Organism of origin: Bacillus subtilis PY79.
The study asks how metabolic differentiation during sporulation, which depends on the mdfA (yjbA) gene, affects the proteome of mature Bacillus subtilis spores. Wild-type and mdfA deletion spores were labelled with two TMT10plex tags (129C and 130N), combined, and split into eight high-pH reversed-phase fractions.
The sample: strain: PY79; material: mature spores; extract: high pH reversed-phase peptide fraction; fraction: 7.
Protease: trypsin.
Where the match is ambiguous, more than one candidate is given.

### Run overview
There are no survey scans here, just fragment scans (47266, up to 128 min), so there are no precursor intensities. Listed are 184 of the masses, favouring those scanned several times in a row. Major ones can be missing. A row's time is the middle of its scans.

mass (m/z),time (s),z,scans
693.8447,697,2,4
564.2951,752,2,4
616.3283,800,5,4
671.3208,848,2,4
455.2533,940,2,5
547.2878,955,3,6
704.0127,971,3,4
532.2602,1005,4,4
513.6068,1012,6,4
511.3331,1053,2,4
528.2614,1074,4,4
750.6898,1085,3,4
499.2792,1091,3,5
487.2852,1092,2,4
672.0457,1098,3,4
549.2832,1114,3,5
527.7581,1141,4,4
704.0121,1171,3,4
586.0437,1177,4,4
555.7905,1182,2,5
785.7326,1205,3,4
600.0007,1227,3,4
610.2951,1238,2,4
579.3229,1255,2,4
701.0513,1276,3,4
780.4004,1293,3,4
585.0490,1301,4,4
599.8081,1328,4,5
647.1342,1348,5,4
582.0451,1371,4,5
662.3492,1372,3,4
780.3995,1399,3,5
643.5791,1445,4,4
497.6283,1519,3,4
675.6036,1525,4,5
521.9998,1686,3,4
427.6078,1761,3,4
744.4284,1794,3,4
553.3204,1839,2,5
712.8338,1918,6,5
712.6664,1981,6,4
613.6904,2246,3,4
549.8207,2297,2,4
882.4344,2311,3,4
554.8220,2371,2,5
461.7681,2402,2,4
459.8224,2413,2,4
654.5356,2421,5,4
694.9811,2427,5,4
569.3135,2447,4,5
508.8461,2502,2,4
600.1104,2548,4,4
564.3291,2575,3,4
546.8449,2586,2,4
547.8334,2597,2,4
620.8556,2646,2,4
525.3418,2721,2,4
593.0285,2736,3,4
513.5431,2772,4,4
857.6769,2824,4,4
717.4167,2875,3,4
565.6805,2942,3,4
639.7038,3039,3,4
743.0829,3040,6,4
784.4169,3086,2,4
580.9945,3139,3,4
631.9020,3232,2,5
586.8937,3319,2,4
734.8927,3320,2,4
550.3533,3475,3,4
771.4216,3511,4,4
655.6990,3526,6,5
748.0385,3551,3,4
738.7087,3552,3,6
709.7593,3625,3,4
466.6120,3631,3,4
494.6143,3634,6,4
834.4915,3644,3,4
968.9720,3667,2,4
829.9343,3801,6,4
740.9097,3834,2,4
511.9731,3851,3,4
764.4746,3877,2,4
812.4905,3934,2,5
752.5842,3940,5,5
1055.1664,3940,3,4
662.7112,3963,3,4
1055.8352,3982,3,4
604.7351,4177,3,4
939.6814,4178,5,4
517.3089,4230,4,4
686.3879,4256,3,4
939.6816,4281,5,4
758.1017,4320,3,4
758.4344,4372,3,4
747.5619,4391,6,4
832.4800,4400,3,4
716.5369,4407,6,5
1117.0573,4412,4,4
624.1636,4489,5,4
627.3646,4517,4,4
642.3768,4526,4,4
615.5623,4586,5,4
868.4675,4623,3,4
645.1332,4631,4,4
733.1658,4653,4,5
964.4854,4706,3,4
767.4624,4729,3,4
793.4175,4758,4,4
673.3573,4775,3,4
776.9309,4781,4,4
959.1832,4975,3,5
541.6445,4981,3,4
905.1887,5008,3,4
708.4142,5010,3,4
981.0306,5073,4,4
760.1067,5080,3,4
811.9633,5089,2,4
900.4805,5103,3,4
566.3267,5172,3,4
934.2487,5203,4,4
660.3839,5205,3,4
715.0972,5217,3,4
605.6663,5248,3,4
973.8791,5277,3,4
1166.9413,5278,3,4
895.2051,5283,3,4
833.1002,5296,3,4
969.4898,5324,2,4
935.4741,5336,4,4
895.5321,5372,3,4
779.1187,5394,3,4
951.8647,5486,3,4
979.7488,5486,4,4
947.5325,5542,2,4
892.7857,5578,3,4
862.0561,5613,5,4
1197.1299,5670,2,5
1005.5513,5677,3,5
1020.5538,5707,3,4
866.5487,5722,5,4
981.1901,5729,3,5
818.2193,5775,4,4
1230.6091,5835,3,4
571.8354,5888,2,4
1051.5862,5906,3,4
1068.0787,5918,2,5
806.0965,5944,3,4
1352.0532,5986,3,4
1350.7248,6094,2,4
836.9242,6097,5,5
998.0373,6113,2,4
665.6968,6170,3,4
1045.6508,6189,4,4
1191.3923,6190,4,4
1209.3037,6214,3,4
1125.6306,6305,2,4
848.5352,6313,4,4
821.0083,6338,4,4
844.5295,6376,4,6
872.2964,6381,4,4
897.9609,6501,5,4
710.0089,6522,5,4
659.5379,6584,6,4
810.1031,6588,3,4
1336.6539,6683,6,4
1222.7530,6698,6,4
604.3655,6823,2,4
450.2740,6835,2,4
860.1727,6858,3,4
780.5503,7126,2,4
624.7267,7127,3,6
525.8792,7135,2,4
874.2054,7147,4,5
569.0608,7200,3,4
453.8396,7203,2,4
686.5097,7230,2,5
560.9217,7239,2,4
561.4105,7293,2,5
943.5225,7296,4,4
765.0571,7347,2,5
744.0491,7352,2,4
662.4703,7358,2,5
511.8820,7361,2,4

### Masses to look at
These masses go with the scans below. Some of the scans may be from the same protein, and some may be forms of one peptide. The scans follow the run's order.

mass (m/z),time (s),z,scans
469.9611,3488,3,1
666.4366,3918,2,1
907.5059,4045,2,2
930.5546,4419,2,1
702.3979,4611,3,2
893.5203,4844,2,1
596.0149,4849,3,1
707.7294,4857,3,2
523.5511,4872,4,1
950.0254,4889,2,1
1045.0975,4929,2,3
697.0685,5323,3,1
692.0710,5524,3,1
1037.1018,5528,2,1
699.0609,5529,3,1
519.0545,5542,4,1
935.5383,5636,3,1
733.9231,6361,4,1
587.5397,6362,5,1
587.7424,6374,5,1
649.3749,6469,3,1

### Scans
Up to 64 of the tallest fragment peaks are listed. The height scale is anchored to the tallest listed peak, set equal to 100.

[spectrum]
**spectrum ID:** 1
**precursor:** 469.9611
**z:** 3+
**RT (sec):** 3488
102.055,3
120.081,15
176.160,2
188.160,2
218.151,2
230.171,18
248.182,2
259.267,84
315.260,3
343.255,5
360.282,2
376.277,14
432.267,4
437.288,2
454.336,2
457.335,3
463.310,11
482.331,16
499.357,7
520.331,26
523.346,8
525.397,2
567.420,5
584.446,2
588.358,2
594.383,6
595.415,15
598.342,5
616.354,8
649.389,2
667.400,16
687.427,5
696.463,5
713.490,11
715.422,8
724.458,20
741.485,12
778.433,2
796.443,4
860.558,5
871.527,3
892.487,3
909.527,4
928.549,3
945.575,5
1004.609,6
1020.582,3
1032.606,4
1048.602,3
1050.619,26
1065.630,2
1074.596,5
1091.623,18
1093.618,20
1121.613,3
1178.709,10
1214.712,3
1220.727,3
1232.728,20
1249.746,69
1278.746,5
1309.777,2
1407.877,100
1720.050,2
Fragment matches:
m/z 376.28: y1
m/z 463.31: y2
m/z 520.33: y3
m/z 667.40: y4
m/z 796.44: y5
m/z 909.53: y6
m/z 1065.63: y7
m/z 343.26: b1
m/z 499.36: b2
m/z 741.49: b4
m/z 945.58: b6
m/z 1032.61: b7
m/z 649.39: y4-H2O
m/z 778.43: y5-H2O
m/z 1048.60: y7-NH3
m/z 482.33: b2-NH3
m/z 595.42: b3-NH3
m/z 724.46: b4-NH3
m/z 871.53: b5-NH3
m/z 928.55: b6-NH3
m/z 315.26: a1
m/z 584.45: a3
m/z 713.49: a4
m/z 1004.61: a7
m/z 1407.88: precursor
m/z 102.06: Imm-E
m/z 120.08: Imm-F
m/z 230.17: whole tag
Candidate sequences: {"(+229.16)-IRLEFGSK(+229.16)": 0.99}

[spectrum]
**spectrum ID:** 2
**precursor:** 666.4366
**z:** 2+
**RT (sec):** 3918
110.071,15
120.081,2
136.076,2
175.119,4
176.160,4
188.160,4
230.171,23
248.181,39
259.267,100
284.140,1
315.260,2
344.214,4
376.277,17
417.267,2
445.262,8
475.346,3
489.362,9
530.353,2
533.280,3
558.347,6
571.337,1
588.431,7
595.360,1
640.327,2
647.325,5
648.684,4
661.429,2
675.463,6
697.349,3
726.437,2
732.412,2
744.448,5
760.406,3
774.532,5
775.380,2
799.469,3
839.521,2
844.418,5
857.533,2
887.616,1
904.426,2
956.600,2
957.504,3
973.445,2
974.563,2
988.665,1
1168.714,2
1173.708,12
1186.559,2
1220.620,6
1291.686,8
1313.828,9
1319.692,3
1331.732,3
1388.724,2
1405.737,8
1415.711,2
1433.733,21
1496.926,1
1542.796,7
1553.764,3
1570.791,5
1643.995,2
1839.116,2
Fragment matches:
m/z 376.28: y1
m/z 475.35: y2
m/z 588.43: y3
m/z 675.46: y4
m/z 774.53: y5
m/z 887.62: y6
m/z 988.67: y7
m/z 344.21: b1
m/z 445.26: b2
m/z 558.35: b3
m/z 744.45: b5
m/z 857.53: b6
m/z 956.60: b7
m/z 726.44: b5-H2O
m/z 839.52: b6-H2O
m/z 417.27: a2
m/z 530.35: a3
m/z 230.17: whole tag
Candidate sequences: {"(+229.16)-NTIVSLVK(+229.16)": 0.99}
Probable co-eluting peptide: (+229.16)-TSDNIPWLR, charge 2, m/z 665.86; its peaks: y1 175.12, b3 533.28, y4 571.34, b4 647.33, b5 760.41

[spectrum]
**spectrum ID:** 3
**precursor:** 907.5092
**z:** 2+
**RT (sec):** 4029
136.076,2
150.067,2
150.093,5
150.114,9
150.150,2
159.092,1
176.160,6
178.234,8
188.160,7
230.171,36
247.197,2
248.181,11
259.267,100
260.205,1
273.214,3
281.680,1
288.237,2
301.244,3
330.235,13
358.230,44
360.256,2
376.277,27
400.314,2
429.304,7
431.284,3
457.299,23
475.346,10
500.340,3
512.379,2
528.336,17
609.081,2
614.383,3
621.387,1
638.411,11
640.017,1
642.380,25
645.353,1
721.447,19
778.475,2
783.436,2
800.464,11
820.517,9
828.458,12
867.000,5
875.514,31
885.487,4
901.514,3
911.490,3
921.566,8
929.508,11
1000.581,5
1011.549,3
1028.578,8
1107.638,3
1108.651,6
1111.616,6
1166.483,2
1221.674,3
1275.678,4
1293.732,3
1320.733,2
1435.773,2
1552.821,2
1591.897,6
Fragment matches: none made
Candidate sequences: no confident match
Part of the spectrum fits: (+229.16)-QVANWTVM(+15.99)YVK(+229.16), charge 2, m/z 907.01; its peaks: y1 376.28, b2 457.30, y2 475.35, b3 528.34, y3 638.41, b4 642.38, b5 828.46, b6 929.51, b7 1028.58

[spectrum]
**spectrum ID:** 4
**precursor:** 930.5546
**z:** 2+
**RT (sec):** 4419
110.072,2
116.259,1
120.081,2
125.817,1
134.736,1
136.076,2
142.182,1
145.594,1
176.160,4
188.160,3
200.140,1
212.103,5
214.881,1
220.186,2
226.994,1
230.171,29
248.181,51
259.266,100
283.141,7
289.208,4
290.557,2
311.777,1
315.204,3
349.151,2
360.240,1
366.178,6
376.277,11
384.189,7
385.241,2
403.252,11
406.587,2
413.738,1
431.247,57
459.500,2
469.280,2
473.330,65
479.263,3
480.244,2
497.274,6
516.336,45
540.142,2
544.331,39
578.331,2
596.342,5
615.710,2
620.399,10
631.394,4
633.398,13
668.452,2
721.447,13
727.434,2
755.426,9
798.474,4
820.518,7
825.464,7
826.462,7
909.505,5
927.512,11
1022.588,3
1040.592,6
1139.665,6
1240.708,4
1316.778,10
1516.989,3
Fragment matches:
m/z 376.28: y1
m/z 473.33: y2
m/z 620.40: y3
m/z 721.45: y4
m/z 820.52: y5
m/z 1316.78: y10
m/z 431.25: b2
m/z 544.33: b3
m/z 755.43: b5
m/z 826.46: b6
m/z 927.51: b7
m/z 1040.59: b8
m/z 1139.67: b9
m/z 1240.71: b10
m/z 909.51: b7-H2O
m/z 1022.59: b8-H2O
m/z 289.21: a1
m/z 403.25: a2
m/z 516.34: a3
m/z 727.43: a5
m/z 798.47: a6
m/z 212.10: int(PN)
m/z 283.14: int(PNA)
m/z 384.19: int(PNAT)
m/z 497.27: int(PNATL)
m/z 596.34: int(PNATLV)
m/z 120.08: Imm-F
m/z 230.17: whole tag
Candidate sequences: {"(+229.16)-SNIPNATLVTFPK(+229.16)": 0.99}

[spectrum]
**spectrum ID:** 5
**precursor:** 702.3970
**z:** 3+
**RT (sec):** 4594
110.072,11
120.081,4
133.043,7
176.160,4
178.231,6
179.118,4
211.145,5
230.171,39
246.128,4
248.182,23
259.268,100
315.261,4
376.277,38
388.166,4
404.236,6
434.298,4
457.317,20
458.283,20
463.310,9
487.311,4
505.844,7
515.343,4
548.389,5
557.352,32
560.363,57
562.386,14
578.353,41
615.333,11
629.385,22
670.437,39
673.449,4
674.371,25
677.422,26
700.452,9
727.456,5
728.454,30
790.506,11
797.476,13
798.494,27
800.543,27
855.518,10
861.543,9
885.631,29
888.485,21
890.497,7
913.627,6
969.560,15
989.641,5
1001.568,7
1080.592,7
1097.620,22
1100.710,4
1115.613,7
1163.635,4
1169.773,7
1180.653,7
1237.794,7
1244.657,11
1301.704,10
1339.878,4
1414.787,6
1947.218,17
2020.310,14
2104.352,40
Fragment matches:
m/z 376.28: y1
m/z 578.35: y2
m/z 677.42: y3
m/z 790.51: y4
m/z 861.54: y5
m/z 458.28: b2
m/z 557.35: b3
m/z 670.44: b4
m/z 798.49: b5
m/z 855.52: b6
m/z 969.56: b7
m/z 1097.62: b8
m/z 1244.66: b9
m/z 1080.59: b8-NH3
m/z 1180.65: b9-CH4SO
m/z 315.26: a1
m/z 230.17: whole tag
Candidate sequences: {"(+229.16)-IDVIQGNQM(+15.99)ALVW(+15.99)K(+229.16)": 0.90}

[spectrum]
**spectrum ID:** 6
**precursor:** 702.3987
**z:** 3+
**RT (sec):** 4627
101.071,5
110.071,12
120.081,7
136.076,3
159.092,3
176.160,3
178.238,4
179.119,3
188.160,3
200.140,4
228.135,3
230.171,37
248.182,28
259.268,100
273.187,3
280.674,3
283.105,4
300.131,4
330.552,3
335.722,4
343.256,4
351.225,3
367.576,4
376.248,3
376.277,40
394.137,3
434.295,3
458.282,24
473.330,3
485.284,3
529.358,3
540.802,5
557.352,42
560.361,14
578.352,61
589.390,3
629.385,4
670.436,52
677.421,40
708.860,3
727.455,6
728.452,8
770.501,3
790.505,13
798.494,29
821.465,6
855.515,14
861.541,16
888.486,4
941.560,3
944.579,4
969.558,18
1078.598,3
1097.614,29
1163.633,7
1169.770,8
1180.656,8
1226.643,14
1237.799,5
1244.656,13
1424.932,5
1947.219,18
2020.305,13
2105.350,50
Same precursor as scan 5. Recurring here: that scan's b7, b8, b9, y1, y2, y3, y4 and y5.
Fragment matches:
m/z 376.28: y1
m/z 578.35: y2
m/z 677.42: y3
m/z 790.51: y4
m/z 861.54: y5
m/z 343.26: b1
m/z 458.28: b2
m/z 557.35: b3
m/z 670.44: b4
m/z 798.49: b5
m/z 855.52: b6
m/z 969.56: b7
m/z 1097.61: b8
m/z 1244.66: b9
m/z 944.58: y6-CH4SO
m/z 1180.66: b9-CH4SO
m/z 1226.64: b9-H2O
m/z 529.36: a3
m/z 770.50: a5
m/z 941.56: a7
m/z 300.13: int(QGN)
m/z 101.07: Imm-Q
m/z 159.09: Imm-W
m/z 230.17: whole tag
Candidate sequences: {"(+229.16)-IDVIQGNQM(+15.99)ALVW(+15.99)K(+229.16)": 0.90}

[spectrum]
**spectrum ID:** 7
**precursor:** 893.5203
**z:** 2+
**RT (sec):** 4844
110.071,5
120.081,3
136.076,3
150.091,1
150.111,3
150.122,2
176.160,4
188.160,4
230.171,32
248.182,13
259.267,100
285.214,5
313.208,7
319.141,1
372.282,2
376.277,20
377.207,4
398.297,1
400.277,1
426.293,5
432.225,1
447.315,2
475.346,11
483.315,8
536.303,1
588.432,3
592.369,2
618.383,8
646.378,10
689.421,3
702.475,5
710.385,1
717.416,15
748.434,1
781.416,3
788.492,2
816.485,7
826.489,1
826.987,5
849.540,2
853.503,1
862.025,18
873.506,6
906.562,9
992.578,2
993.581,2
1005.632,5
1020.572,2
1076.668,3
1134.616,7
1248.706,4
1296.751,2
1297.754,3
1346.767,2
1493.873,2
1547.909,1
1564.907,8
Fragment matches:
m/z 376.28: y1
m/z 475.35: y2
m/z 588.43: y3
m/z 702.48: y4
m/z 849.54: y5
m/z 906.56: y6
m/z 1005.63: y7
m/z 1076.67: y8
m/z 1296.75: y10
m/z 377.21: b1
m/z 710.39: b4
m/z 781.42: b5
m/z 426.29: b2-CH4SO
m/z 483.32: b3-CH4SO
m/z 646.38: b4-CH4SO
m/z 717.42: b5-CH4SO
m/z 816.49: b6-CH4SO
m/z 873.51: b7-CH4SO
m/z 1020.57: b8-CH4SO
m/z 1134.62: b9-CH4SO
m/z 1346.77: b11-CH4SO
m/z 120.08: Imm-F
m/z 136.08: Imm-Y
m/z 230.17: whole tag
m/z 1297.75: y10+i
Candidate sequences: {"(+229.16)-M(+15.99)LGYAVGFNIVK(+229.16)": 0.99}

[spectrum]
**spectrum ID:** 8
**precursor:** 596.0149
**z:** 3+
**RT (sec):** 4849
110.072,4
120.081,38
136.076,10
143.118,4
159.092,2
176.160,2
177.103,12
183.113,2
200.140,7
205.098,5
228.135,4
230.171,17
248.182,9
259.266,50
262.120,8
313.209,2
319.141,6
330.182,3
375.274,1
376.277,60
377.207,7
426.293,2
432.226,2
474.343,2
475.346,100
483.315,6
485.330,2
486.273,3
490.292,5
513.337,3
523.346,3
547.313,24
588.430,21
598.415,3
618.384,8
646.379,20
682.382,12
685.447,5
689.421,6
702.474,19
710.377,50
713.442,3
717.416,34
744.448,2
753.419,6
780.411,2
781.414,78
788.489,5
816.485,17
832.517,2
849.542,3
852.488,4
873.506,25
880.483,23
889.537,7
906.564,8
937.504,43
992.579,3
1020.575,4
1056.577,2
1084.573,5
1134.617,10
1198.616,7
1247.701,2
Same neutral mass as scan 7, at another charge and at about the same time. The peaks in common include scan 7's b4, b5, y1, y2, y3, y4, y5 and y6.
Fragment matches:
m/z 376.28: y1
m/z 475.35: y2
m/z 588.43: y3
m/z 702.47: y4
m/z 849.54: y5
m/z 906.56: y6
m/z 377.21: b1
m/z 490.29: b2
m/z 547.31: b3
m/z 710.38: b4
m/z 781.41: b5
m/z 880.48: b6
m/z 937.50: b7
m/z 1084.57: b8
m/z 1198.62: b9
m/z 685.45: y4-NH3
m/z 832.52: y5-NH3
m/z 889.54: y6-NH3
m/z 426.29: b2-CH4SO
m/z 483.32: b3-CH4SO
m/z 646.38: b4-CH4SO
m/z 717.42: b5-CH4SO
m/z 816.49: b6-CH4SO
m/z 873.51: b7-CH4SO
m/z 1020.58: b8-CH4SO
m/z 1134.62: b9-CH4SO
m/z 1247.70: b10-CH4SO
m/z 682.38: a4
m/z 753.42: a5
m/z 852.49: a6
m/z 1056.58: a8
m/z 177.10: int(GF-CO)
m/z 200.14: int(NI-CO)
m/z 205.10: int(GF)
m/z 228.14: int(NI)
m/z 262.12: int(FN)
m/z 319.14: int(GFN)
m/z 432.23: int(GFNI)
m/z 120.08: Imm-F
m/z 136.08: Imm-Y
m/z 230.17: whole tag
Candidate sequences: {"(+229.16)-M(+15.99)LGYAVGFNIVK(+229.16)": 0.99}

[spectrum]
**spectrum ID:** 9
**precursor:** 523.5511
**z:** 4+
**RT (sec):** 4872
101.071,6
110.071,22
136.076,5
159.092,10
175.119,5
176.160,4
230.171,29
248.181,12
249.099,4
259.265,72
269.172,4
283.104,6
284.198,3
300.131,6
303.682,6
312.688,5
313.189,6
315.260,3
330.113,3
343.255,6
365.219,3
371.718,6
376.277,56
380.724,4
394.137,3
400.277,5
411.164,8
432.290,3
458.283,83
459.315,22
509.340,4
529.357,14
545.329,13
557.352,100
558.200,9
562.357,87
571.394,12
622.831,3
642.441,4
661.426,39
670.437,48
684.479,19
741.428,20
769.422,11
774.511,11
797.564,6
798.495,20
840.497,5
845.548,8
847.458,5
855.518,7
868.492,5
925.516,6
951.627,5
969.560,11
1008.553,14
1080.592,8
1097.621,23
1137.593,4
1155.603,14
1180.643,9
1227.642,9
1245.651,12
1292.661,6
Fragment matches:
m/z 376.28: y1
m/z 562.36: y2
m/z 661.43: y3
m/z 774.51: y4
m/z 845.55: y5
m/z 343.26: b1
m/z 458.28: b2
m/z 557.35: b3
m/z 670.44: b4
m/z 798.50: b5
m/z 855.52: b6
m/z 969.56: b7
m/z 1097.62: b8
m/z 545.33: y2-NH3
m/z 1080.59: b8-NH3
m/z 315.26: a1
m/z 529.36: a3
m/z 642.44: a4
m/z 284.20: int(ALV)
m/z 300.13: int(QGN)
m/z 101.07: Imm-Q
m/z 159.09: Imm-W
m/z 230.17: whole tag
Candidate sequences: {"(+229.16)-IDVIQGNQM(+15.99)ALVWK(+229.16) isolated at M+2": 0.99}

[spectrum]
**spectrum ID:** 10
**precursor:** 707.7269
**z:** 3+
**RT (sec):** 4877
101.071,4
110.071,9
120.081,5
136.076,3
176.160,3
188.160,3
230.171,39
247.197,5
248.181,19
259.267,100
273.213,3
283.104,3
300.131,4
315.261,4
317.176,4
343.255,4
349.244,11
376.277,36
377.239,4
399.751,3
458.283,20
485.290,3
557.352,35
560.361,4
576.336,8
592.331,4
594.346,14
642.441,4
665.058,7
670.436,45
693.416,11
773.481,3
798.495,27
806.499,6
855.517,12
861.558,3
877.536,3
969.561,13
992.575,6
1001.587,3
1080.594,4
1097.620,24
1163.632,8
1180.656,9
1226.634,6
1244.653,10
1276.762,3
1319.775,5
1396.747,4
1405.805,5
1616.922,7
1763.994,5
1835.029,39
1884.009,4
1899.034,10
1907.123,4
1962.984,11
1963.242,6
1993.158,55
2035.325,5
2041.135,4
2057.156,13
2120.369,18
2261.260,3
Compared with scan 6, the neutral mass is about 15.98 Da heavier. Recurring here: scan 6's b3, b4, b5, b6, b7, b8, b9 and y1. Shifted by that mass: that scan's y2 to 594.35, y3 to 693.42, y4 to 806.50, y5 to 877.54.
Fragment matches:
m/z 376.28: y1
m/z 594.35: y2
m/z 693.42: y3
m/z 806.50: y4
m/z 877.54: y5
m/z 343.26: b1
m/z 458.28: b2
m/z 557.35: b3
m/z 670.44: b4
m/z 798.50: b5
m/z 855.52: b6
m/z 969.56: b7
m/z 1097.62: b8
m/z 1244.65: b9
m/z 576.34: y2-H2O
m/z 1080.59: b8-NH3
m/z 1180.66: b9-CH4SO
m/z 1226.63: b9-H2O
m/z 315.26: a1
m/z 642.44: a4
m/z 300.13: int(QGN)
m/z 101.07: Imm-Q
m/z 230.17: whole tag
Candidate sequences: {"(+229.16)-IDVIQGNQM(+15.99)ALVW(+31.99)K(+229.16)": 0.90}

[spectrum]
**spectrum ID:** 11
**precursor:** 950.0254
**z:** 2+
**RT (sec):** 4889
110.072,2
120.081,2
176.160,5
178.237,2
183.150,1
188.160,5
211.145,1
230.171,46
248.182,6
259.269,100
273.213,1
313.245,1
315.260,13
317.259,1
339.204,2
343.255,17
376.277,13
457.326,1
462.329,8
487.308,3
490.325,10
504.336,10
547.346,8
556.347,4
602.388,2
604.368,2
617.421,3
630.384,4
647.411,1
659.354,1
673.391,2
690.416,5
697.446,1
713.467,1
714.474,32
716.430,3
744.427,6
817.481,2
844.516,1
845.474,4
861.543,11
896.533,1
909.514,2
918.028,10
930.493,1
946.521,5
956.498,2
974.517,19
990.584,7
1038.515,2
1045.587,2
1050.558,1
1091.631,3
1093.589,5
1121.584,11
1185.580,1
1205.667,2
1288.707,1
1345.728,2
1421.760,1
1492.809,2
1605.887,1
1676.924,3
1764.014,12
Fragment matches:
m/z 376.28: y1
m/z 504.34: y2
m/z 617.42: y3
m/z 714.47: y4
m/z 861.54: y5
m/z 990.58: y6
m/z 1091.63: y7
m/z 1205.67: y8
m/z 343.26: b1
m/z 490.33: b2
m/z 547.35: b3
m/z 1038.52: b7
m/z 1185.58: b8
m/z 487.31: y2-NH3
m/z 697.45: y4-NH3
m/z 844.52: y5-NH3
m/z 1288.71: y9-CH4SO
m/z 1345.73: y10-CH4SO
m/z 1492.81: y11-CH4SO
m/z 630.38: b4-CH4SO
m/z 744.43: b5-CH4SO
m/z 845.47: b6-CH4SO
m/z 974.52: b7-CH4SO
m/z 1121.58: b8-CH4SO
m/z 315.26: a1
m/z 462.33: a2
m/z 918.03: precursor-CH4SO(2+)
m/z 339.20: int(PLQ)
m/z 120.08: Imm-F
m/z 230.17: whole tag
Candidate sequences: {"(+229.16)-LFGM(+15.99)NTEFPLQK(+229.16)": 0.99}

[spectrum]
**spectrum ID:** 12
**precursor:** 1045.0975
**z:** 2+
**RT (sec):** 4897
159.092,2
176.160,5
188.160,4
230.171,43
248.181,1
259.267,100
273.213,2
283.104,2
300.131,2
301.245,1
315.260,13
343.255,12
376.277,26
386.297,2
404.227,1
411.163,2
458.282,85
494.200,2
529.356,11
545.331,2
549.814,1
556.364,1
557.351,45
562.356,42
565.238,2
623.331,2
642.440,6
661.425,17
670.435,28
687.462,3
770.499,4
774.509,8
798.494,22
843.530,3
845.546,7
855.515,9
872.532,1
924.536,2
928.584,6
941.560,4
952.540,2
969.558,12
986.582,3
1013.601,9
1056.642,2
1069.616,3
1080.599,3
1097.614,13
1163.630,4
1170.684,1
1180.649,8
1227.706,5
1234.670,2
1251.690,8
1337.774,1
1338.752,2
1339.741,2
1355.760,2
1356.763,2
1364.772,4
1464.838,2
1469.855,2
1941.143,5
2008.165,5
Against scan 5, this peptide measures about 15.99 Da lighter. The peaks in common include scan 5's b2, b3, b4, b5, b6, b7, b8 and y1. Moved by the same mass: scan 5's y2 to 562.36, y3 to 661.43, y4 to 774.51, y5 to 845.55.
Fragment matches:
m/z 376.28: y1
m/z 562.36: y2
m/z 661.43: y3
m/z 774.51: y4
m/z 845.55: y5
m/z 343.26: b1
m/z 458.28: b2
m/z 557.35: b3
m/z 670.44: b4
m/z 798.49: b5
m/z 855.52: b6
m/z 969.56: b7
m/z 1097.61: b8
m/z 545.33: y2-NH3
m/z 928.58: y6-CH4SO
m/z 1056.64: y7-CH4SO
m/z 1170.68: y8-CH4SO
m/z 1227.71: y9-CH4SO
m/z 1355.76: y10-CH4SO
m/z 952.54: b7-NH3
m/z 1080.60: b8-NH3
m/z 1180.65: b9-CH4SO
m/z 1251.69: b10-CH4SO
m/z 1364.77: b11-CH4SO
m/z 315.26: a1
m/z 529.36: a3
m/z 642.44: a4
m/z 770.50: a5
m/z 941.56: a7
m/z 1069.62: a8
m/z 300.13: int(QGN)
m/z 159.09: Imm-W
m/z 230.17: whole tag
m/z 1356.76: y10-CH4SO+i
Candidate sequences: {"(+229.16)-IDVIQGNQM(+15.99)ALVWK(+229.16)": 0.99}

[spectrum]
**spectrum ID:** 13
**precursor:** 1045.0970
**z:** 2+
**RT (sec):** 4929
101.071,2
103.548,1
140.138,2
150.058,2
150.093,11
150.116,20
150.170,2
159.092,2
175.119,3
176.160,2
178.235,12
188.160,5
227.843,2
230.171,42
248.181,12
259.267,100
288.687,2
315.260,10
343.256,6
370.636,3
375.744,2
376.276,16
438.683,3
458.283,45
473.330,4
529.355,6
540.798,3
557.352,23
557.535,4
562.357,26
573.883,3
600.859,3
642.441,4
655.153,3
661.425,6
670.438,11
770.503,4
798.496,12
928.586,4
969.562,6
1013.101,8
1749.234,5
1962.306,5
Same precursor as scan 12. The peaks in common include scan 12's b2, b3, b4, b5, b7, y1, y2 and y3.
Fragment matches:
m/z 376.28: y1
m/z 562.36: y2
m/z 661.43: y3
m/z 343.26: b1
m/z 458.28: b2
m/z 557.35: b3
m/z 670.44: b4
m/z 798.50: b5
m/z 969.56: b7
m/z 928.59: y6-CH4SO
m/z 315.26: a1
m/z 529.36: a3
m/z 642.44: a4
m/z 770.50: a5
m/z 1013.10: precursor-CH4SO(2+)
m/z 101.07: Imm-Q
m/z 159.09: Imm-W
m/z 230.17: whole tag
Candidate sequences: {"(+229.16)-IDVIQGNQM(+15.99)ALVWK(+229.16)": 0.99}

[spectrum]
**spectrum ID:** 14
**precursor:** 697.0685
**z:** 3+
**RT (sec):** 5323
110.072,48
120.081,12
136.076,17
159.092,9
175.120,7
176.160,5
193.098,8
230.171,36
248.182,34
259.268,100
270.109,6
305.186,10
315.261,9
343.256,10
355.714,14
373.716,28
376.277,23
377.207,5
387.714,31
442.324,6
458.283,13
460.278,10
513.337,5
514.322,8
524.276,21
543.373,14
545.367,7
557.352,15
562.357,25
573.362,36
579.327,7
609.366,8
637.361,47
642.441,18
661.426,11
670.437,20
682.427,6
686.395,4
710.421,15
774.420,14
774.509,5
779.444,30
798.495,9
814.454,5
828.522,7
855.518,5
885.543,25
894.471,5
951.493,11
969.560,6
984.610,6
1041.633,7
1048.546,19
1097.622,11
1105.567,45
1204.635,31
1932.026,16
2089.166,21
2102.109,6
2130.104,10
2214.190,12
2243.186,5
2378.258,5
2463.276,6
The same neutral mass as scan 12, at another charge, but 7 min later. Recurring here: scan 12's b5, b6, b7, b8, y1, y2, y3 and y4.
Fragment matches:
m/z 376.28: y1
m/z 562.36: y2
m/z 661.43: y3
m/z 774.51: y4
m/z 343.26: b1
m/z 458.28: b2
m/z 557.35: b3
m/z 670.44: b4
m/z 798.50: b5
m/z 855.52: b6
m/z 969.56: b7
m/z 1097.62: b8
m/z 828.52: y5-NH3
m/z 315.26: a1
m/z 642.44: a4
m/z 159.09: Imm-W
m/z 230.17: whole tag
Candidate sequences: {"(+229.16)-IDVIQGNQM(+15.99)ALVWK(+229.16)": 0.99}

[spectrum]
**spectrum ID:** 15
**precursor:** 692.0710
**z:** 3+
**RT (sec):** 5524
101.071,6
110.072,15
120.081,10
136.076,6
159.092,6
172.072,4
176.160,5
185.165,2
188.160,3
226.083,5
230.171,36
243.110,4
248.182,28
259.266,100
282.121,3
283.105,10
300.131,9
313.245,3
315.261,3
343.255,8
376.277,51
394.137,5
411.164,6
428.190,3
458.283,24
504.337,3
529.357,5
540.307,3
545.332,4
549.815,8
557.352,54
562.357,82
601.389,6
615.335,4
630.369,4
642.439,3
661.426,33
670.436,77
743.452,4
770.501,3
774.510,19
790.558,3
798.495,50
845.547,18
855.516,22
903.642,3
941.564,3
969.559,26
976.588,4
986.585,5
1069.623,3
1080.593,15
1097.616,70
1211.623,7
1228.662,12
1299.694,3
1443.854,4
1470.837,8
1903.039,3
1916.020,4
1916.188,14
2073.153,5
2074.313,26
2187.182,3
Fragment matches:
m/z 376.28: y1
m/z 562.36: y2
m/z 661.43: y3
m/z 774.51: y4
m/z 845.55: y5
m/z 976.59: y6
m/z 343.26: b1
m/z 458.28: b2
m/z 557.35: b3
m/z 670.44: b4
m/z 798.50: b5
m/z 855.52: b6
m/z 969.56: b7
m/z 1097.62: b8
m/z 1228.66: b9
m/z 1299.69: b10
m/z 545.33: y2-NH3
m/z 1080.59: b8-NH3
m/z 1211.62: b9-NH3
m/z 315.26: a1
m/z 529.36: a3
m/z 642.44: a4
m/z 770.50: a5
m/z 941.56: a7
m/z 1069.62: a8
m/z 172.07: int(GN)
m/z 243.11: int(NQ)
m/z 300.13: int(QGN)
m/z 428.19: int(QGNQ)
m/z 101.07: Imm-Q
m/z 159.09: Imm-W
m/z 230.17: whole tag
Candidate sequences: {"(+229.16)-IDVIQGNQMALVWK(+229.16) isolated at M+1": 0.99}

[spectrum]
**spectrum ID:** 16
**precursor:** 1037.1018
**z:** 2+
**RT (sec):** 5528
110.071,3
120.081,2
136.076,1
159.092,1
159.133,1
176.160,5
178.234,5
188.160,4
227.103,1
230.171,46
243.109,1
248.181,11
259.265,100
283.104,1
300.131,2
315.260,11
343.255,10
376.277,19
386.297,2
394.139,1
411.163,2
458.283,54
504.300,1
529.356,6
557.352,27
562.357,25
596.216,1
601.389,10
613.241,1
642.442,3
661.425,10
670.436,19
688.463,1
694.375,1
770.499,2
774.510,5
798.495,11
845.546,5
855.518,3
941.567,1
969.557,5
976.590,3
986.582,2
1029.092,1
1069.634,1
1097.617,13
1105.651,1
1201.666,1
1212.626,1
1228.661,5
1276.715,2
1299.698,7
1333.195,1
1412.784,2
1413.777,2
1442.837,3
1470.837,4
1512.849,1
Against scan 13, this peptide measures about 15.99 Da lighter. Recurring here: scan 13's b2, b3, b4, b5, b7, y1, y2 and y3.
Fragment matches:
m/z 376.28: y1
m/z 562.36: y2
m/z 661.43: y3
m/z 774.51: y4
m/z 845.55: y5
m/z 976.59: y6
m/z 343.26: b1
m/z 458.28: b2
m/z 557.35: b3
m/z 670.44: b4
m/z 798.50: b5
m/z 855.52: b6
m/z 969.56: b7
m/z 1097.62: b8
m/z 1228.66: b9
m/z 1299.70: b10
m/z 1412.78: b11
m/z 1201.67: y8-NH3
m/z 315.26: a1
m/z 529.36: a3
m/z 642.44: a4
m/z 770.50: a5
m/z 941.57: a7
m/z 243.11: int(NQ)
m/z 300.13: int(QGN)
m/z 159.09: Imm-W
m/z 230.17: whole tag
m/z 1413.78: b11+i
Candidate sequences: {"(+229.16)-IDVIQGNQMALVWK(+229.16)": 0.99}

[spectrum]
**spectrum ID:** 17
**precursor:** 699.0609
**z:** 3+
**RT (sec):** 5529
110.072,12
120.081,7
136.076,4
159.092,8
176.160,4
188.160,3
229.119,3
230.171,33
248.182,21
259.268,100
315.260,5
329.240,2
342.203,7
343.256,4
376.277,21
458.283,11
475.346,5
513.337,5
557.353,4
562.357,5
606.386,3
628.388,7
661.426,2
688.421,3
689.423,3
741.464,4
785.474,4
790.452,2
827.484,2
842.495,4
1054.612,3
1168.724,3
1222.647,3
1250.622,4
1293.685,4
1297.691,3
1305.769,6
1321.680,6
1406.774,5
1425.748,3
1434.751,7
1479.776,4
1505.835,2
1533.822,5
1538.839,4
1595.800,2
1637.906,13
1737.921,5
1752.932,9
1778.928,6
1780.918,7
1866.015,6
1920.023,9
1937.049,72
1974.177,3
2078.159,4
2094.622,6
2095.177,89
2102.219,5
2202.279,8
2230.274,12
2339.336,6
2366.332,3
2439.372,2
Fragment matches: none made
Candidate sequences: no peptide assigned

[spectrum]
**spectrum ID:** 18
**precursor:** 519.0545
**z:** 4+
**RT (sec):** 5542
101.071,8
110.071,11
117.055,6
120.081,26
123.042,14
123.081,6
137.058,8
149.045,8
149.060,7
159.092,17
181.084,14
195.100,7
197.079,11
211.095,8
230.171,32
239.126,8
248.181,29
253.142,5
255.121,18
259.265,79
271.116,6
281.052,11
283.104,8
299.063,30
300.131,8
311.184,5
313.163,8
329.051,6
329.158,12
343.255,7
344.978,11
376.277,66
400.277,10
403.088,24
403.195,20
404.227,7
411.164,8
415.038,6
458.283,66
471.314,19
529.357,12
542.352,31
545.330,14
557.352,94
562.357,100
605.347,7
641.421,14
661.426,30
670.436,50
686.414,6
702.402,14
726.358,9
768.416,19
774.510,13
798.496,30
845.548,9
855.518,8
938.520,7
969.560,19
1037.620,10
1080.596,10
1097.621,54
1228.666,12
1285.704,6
Same neutral mass as scan 16, in a different charge state and at about the same time. Shared peaks include scan 16's b7, b8, b9, y1, y2, y3, y4 and y5.
Fragment matches:
m/z 376.28: y1
m/z 562.36: y2
m/z 661.43: y3
m/z 774.51: y4
m/z 845.55: y5
m/z 343.26: b1
m/z 458.28: b2
m/z 557.35: b3
m/z 670.44: b4
m/z 798.50: b5
m/z 855.52: b6
m/z 969.56: b7
m/z 1097.62: b8
m/z 1228.67: b9
m/z 545.33: y2-NH3
m/z 1080.60: b8-NH3
m/z 529.36: a3
m/z 300.13: int(QGN)
m/z 101.07: Imm-Q
m/z 159.09: Imm-W
m/z 230.17: whole tag
Candidate sequences: {"(+229.16)-IDVIQGNQMALVWK(+229.16)": 0.99}

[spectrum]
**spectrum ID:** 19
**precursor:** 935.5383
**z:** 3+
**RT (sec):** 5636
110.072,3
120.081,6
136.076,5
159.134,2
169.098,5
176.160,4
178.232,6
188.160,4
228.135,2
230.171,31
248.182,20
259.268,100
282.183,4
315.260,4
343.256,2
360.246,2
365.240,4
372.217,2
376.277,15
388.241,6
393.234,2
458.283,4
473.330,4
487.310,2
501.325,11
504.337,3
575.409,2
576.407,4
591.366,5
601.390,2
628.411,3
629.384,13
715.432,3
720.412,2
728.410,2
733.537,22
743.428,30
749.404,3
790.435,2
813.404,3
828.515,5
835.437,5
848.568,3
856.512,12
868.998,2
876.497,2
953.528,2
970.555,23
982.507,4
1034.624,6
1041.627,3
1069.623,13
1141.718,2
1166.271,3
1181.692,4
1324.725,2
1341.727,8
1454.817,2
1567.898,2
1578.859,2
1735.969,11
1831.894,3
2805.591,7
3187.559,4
Fragment matches:
m/z 376.28: y1
m/z 733.54: y2
m/z 848.57: y3
m/z 1034.62: y5
m/z 1181.69: y6
m/z 1341.73: y7
m/z 1454.82: y8
m/z 1567.90: y9
m/z 388.24: b2
m/z 501.33: b3
m/z 629.38: b4
m/z 743.43: b5
m/z 856.51: b6
m/z 970.56: b7
m/z 1069.62: b8
m/z 953.53: b7-NH3
m/z 360.25: a2
m/z 473.33: a3
m/z 601.39: a4
m/z 715.43: a5
m/z 828.52: a6
m/z 1041.63: a8
m/z 169.10: int(PA)
m/z 228.14: int(NI)
m/z 282.18: int(PAL)
m/z 120.08: Imm-F
m/z 230.17: whole tag
Candidate sequences: {"(+229.16)-GTLQNINVPALLC(+57.02)FGEDK(+229.16)K(+229.16)": 0.99}

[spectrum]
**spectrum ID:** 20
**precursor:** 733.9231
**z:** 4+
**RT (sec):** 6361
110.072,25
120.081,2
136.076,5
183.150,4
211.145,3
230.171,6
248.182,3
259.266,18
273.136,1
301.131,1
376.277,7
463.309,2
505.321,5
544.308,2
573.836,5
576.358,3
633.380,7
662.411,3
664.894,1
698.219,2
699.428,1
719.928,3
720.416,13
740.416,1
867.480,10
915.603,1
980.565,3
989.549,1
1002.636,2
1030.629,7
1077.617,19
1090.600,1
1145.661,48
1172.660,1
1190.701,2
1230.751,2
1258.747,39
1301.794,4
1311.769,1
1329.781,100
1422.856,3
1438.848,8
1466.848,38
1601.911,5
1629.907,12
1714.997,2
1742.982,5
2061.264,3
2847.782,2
Fragment matches:
m/z 376.28: y1
m/z 505.32: y2
m/z 576.36: y3
m/z 633.38: y4
m/z 720.42: y5
m/z 867.48: y6
m/z 980.57: y7
m/z 1077.62: y8
m/z 1190.70: y9
m/z 915.60: b5
m/z 1030.63: b6
m/z 1145.66: b7
m/z 1258.75: b8
m/z 1329.78: b9
m/z 1466.85: b10
m/z 1629.91: b11
m/z 1742.98: b12
m/z 1311.77: b9-H2O
m/z 1002.64: a6
m/z 1230.75: a8
m/z 1301.79: a9
m/z 1438.85: a10
m/z 1601.91: a11
m/z 1715.00: a12
m/z 183.15: int(IP-CO)
m/z 211.15: int(IP)
m/z 273.14: int(HY-CO)
m/z 301.13: int(HY)
m/z 110.07: Imm-H
m/z 120.08: Imm-F
m/z 136.08: Imm-Y
m/z 230.17: whole tag
Candidate sequences: {"(+229.16)-K(+229.16)AGSIDDLAHYIIPLFSGAEK(+229.16)": 0.99}

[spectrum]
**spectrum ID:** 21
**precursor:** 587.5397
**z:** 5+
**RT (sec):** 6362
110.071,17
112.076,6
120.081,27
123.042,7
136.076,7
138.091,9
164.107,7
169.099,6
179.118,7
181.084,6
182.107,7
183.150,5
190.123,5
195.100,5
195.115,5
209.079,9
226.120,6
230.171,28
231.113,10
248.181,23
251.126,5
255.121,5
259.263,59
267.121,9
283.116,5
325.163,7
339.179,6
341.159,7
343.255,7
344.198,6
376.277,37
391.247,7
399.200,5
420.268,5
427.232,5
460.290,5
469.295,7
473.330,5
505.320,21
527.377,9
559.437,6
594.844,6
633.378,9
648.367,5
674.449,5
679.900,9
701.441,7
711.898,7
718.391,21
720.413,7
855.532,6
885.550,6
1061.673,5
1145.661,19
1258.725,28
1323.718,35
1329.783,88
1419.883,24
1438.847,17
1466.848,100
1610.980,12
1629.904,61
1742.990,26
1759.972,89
Fragment matches:
m/z 376.28: y1
m/z 505.32: y2
m/z 633.38: y4
m/z 720.41: y5
m/z 1145.66: b7
m/z 1329.78: b9
m/z 1466.85: b10
m/z 1629.90: b11
m/z 1742.99: b12
m/z 559.44: a1
m/z 1438.85: a10
m/z 110.07: Imm-H
m/z 120.08: Imm-F
m/z 136.08: Imm-Y
m/z 230.17: whole tag
Candidate sequences: {"(+229.16)-K(+229.16)AGSIDDLAHYIIPLFSGAEK(+229.16) isolated at M+1": 0.98}

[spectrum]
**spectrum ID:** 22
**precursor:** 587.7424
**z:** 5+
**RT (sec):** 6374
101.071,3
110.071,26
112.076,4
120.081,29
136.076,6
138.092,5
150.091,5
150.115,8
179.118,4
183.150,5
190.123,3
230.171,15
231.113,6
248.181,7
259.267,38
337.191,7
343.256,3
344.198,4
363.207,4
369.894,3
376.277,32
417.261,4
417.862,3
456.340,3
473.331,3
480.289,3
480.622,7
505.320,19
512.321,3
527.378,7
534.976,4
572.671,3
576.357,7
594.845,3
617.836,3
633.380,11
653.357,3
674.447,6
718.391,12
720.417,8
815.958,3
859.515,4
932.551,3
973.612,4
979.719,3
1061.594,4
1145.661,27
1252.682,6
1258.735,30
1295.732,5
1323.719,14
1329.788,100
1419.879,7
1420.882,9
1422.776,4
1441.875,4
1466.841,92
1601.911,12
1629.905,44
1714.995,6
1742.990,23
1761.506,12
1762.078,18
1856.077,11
Fragment matches:
m/z 376.28: y1
m/z 505.32: y2
m/z 576.36: y3
m/z 633.38: y4
m/z 720.42: y5
m/z 1145.66: b7
m/z 1258.74: b8
m/z 1329.79: b9
m/z 1466.84: b10
m/z 1629.91: b11
m/z 1742.99: b12
m/z 1856.08: b13
m/z 1601.91: a11
m/z 1715.00: a12
m/z 110.07: Imm-H
m/z 120.08: Imm-F
m/z 136.08: Imm-Y
m/z 230.17: whole tag
Candidate sequences: {"(+229.16)-K(+229.16)AGSIDDLAHYIIPLFSGAEK(+229.16) isolated at M+2": 0.99}

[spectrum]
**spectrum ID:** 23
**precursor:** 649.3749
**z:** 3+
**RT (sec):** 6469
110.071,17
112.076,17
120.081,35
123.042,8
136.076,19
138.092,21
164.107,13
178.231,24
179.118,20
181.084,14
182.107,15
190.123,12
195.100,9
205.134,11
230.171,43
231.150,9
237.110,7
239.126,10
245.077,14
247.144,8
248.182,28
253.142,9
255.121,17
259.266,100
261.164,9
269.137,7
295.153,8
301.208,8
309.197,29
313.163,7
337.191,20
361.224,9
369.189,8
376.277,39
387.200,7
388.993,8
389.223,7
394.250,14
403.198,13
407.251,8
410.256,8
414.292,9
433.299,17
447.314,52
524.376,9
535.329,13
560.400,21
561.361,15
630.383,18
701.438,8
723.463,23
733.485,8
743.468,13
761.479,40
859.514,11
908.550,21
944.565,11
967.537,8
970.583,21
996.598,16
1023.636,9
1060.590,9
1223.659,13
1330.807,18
Fragment matches:
m/z 376.28: y1
m/z 447.31: y2
m/z 560.40: y3
m/z 723.46: y4
m/z 967.54: y6
m/z 301.21: b1
m/z 414.29: b2
m/z 561.36: b3
m/z 761.48: b5
m/z 908.55: b6
m/z 1223.66: b9
m/z 630.38: b4-H2O
m/z 743.47: b5-H2O
m/z 733.49: a5
m/z 120.08: Imm-F
m/z 136.08: Imm-Y
m/z 230.17: whole tag
Candidate sequences: {"(+229.16)-ALFSIFAQ(+0.98)DYLAK(+229.16)": 0.95}

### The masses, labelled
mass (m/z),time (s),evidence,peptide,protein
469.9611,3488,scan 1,(+229.16)-IRLEFGSK(+229.16),yjaZ
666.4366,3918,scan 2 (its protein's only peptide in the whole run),(+229.16)-NTIVSLVK(+229.16),Uncharacterized protein (A0A165B4K9) (rests on one peptide)
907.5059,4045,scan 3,unknown,-
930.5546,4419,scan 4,(+229.16)-SNIPNATLVTFPK(+229.16),ydjP
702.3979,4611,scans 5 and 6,(+229.16)-IDVIQGNQM(+15.99)ALVW(+15.99)K(+229.16),cotI
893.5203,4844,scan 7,(+229.16)-M(+15.99)LGYAVGFNIVK(+229.16),yjaZ
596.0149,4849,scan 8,(+229.16)-M(+15.99)LGYAVGFNIVK(+229.16),yjaZ
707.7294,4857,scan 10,(+229.16)-IDVIQGNQM(+15.99)ALVW(+31.99)K(+229.16),cotI
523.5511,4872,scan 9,(+229.16)-IDVIQGNQM(+15.99)ALVWK(+229.16) isolated at M+2,cotI
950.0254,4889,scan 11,(+229.16)-LFGM(+15.99)NTEFPLQK(+229.16),yhdL
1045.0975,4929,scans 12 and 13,(+229.16)-IDVIQGNQM(+15.99)ALVWK(+229.16),cotI
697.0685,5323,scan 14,(+229.16)-IDVIQGNQM(+15.99)ALVWK(+229.16),cotI
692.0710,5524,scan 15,(+229.16)-IDVIQGNQMALVWK(+229.16) isolated at M+1,cotI
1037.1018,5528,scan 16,(+229.16)-IDVIQGNQMALVWK(+229.16),cotI
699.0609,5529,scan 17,unknown,-
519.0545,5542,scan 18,(+229.16)-IDVIQGNQMALVWK(+229.16),cotI
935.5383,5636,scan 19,(+229.16)-GTLQNINVPALLC(+57.02)FGEDK(+229.16)K(+229.16),ydjP
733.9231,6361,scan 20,(+229.16)-K(+229.16)AGSIDDLAHYIIPLFSGAEK(+229.16),yjaZ
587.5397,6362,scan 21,(+229.16)-K(+229.16)AGSIDDLAHYIIPLFSGAEK(+229.16) isolated at M+1,yjaZ
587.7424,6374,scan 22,(+229.16)-K(+229.16)AGSIDDLAHYIIPLFSGAEK(+229.16) isolated at M+2,yjaZ
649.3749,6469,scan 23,(+229.16)-ALFSIFAQ(+0.98)DYLAK(+229.16),cotI

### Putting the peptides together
- Scans 1, 7, 8, 20, 21 and 22: 3 peptides of Uncharacterized protein YjaZ (yjaZ, O31596). These scans cover residues 12-32, 100-107 and 224-235 of its 261 residues.
- Scans 4 and 19: 2 peptides of AB hydrolase superfamily protein YdjP (ydjP, O34592). These scans cover residues 201-219 and 231-243 of its 271 residues.
- Scans 5, 6, 9, 10, 12, 13, 14, 15, 16, 18 and 23: 2 peptides of Spore coat protein I (cotI, O34656). These scans cover residues 48-61 and 81-93 of its 357 residues.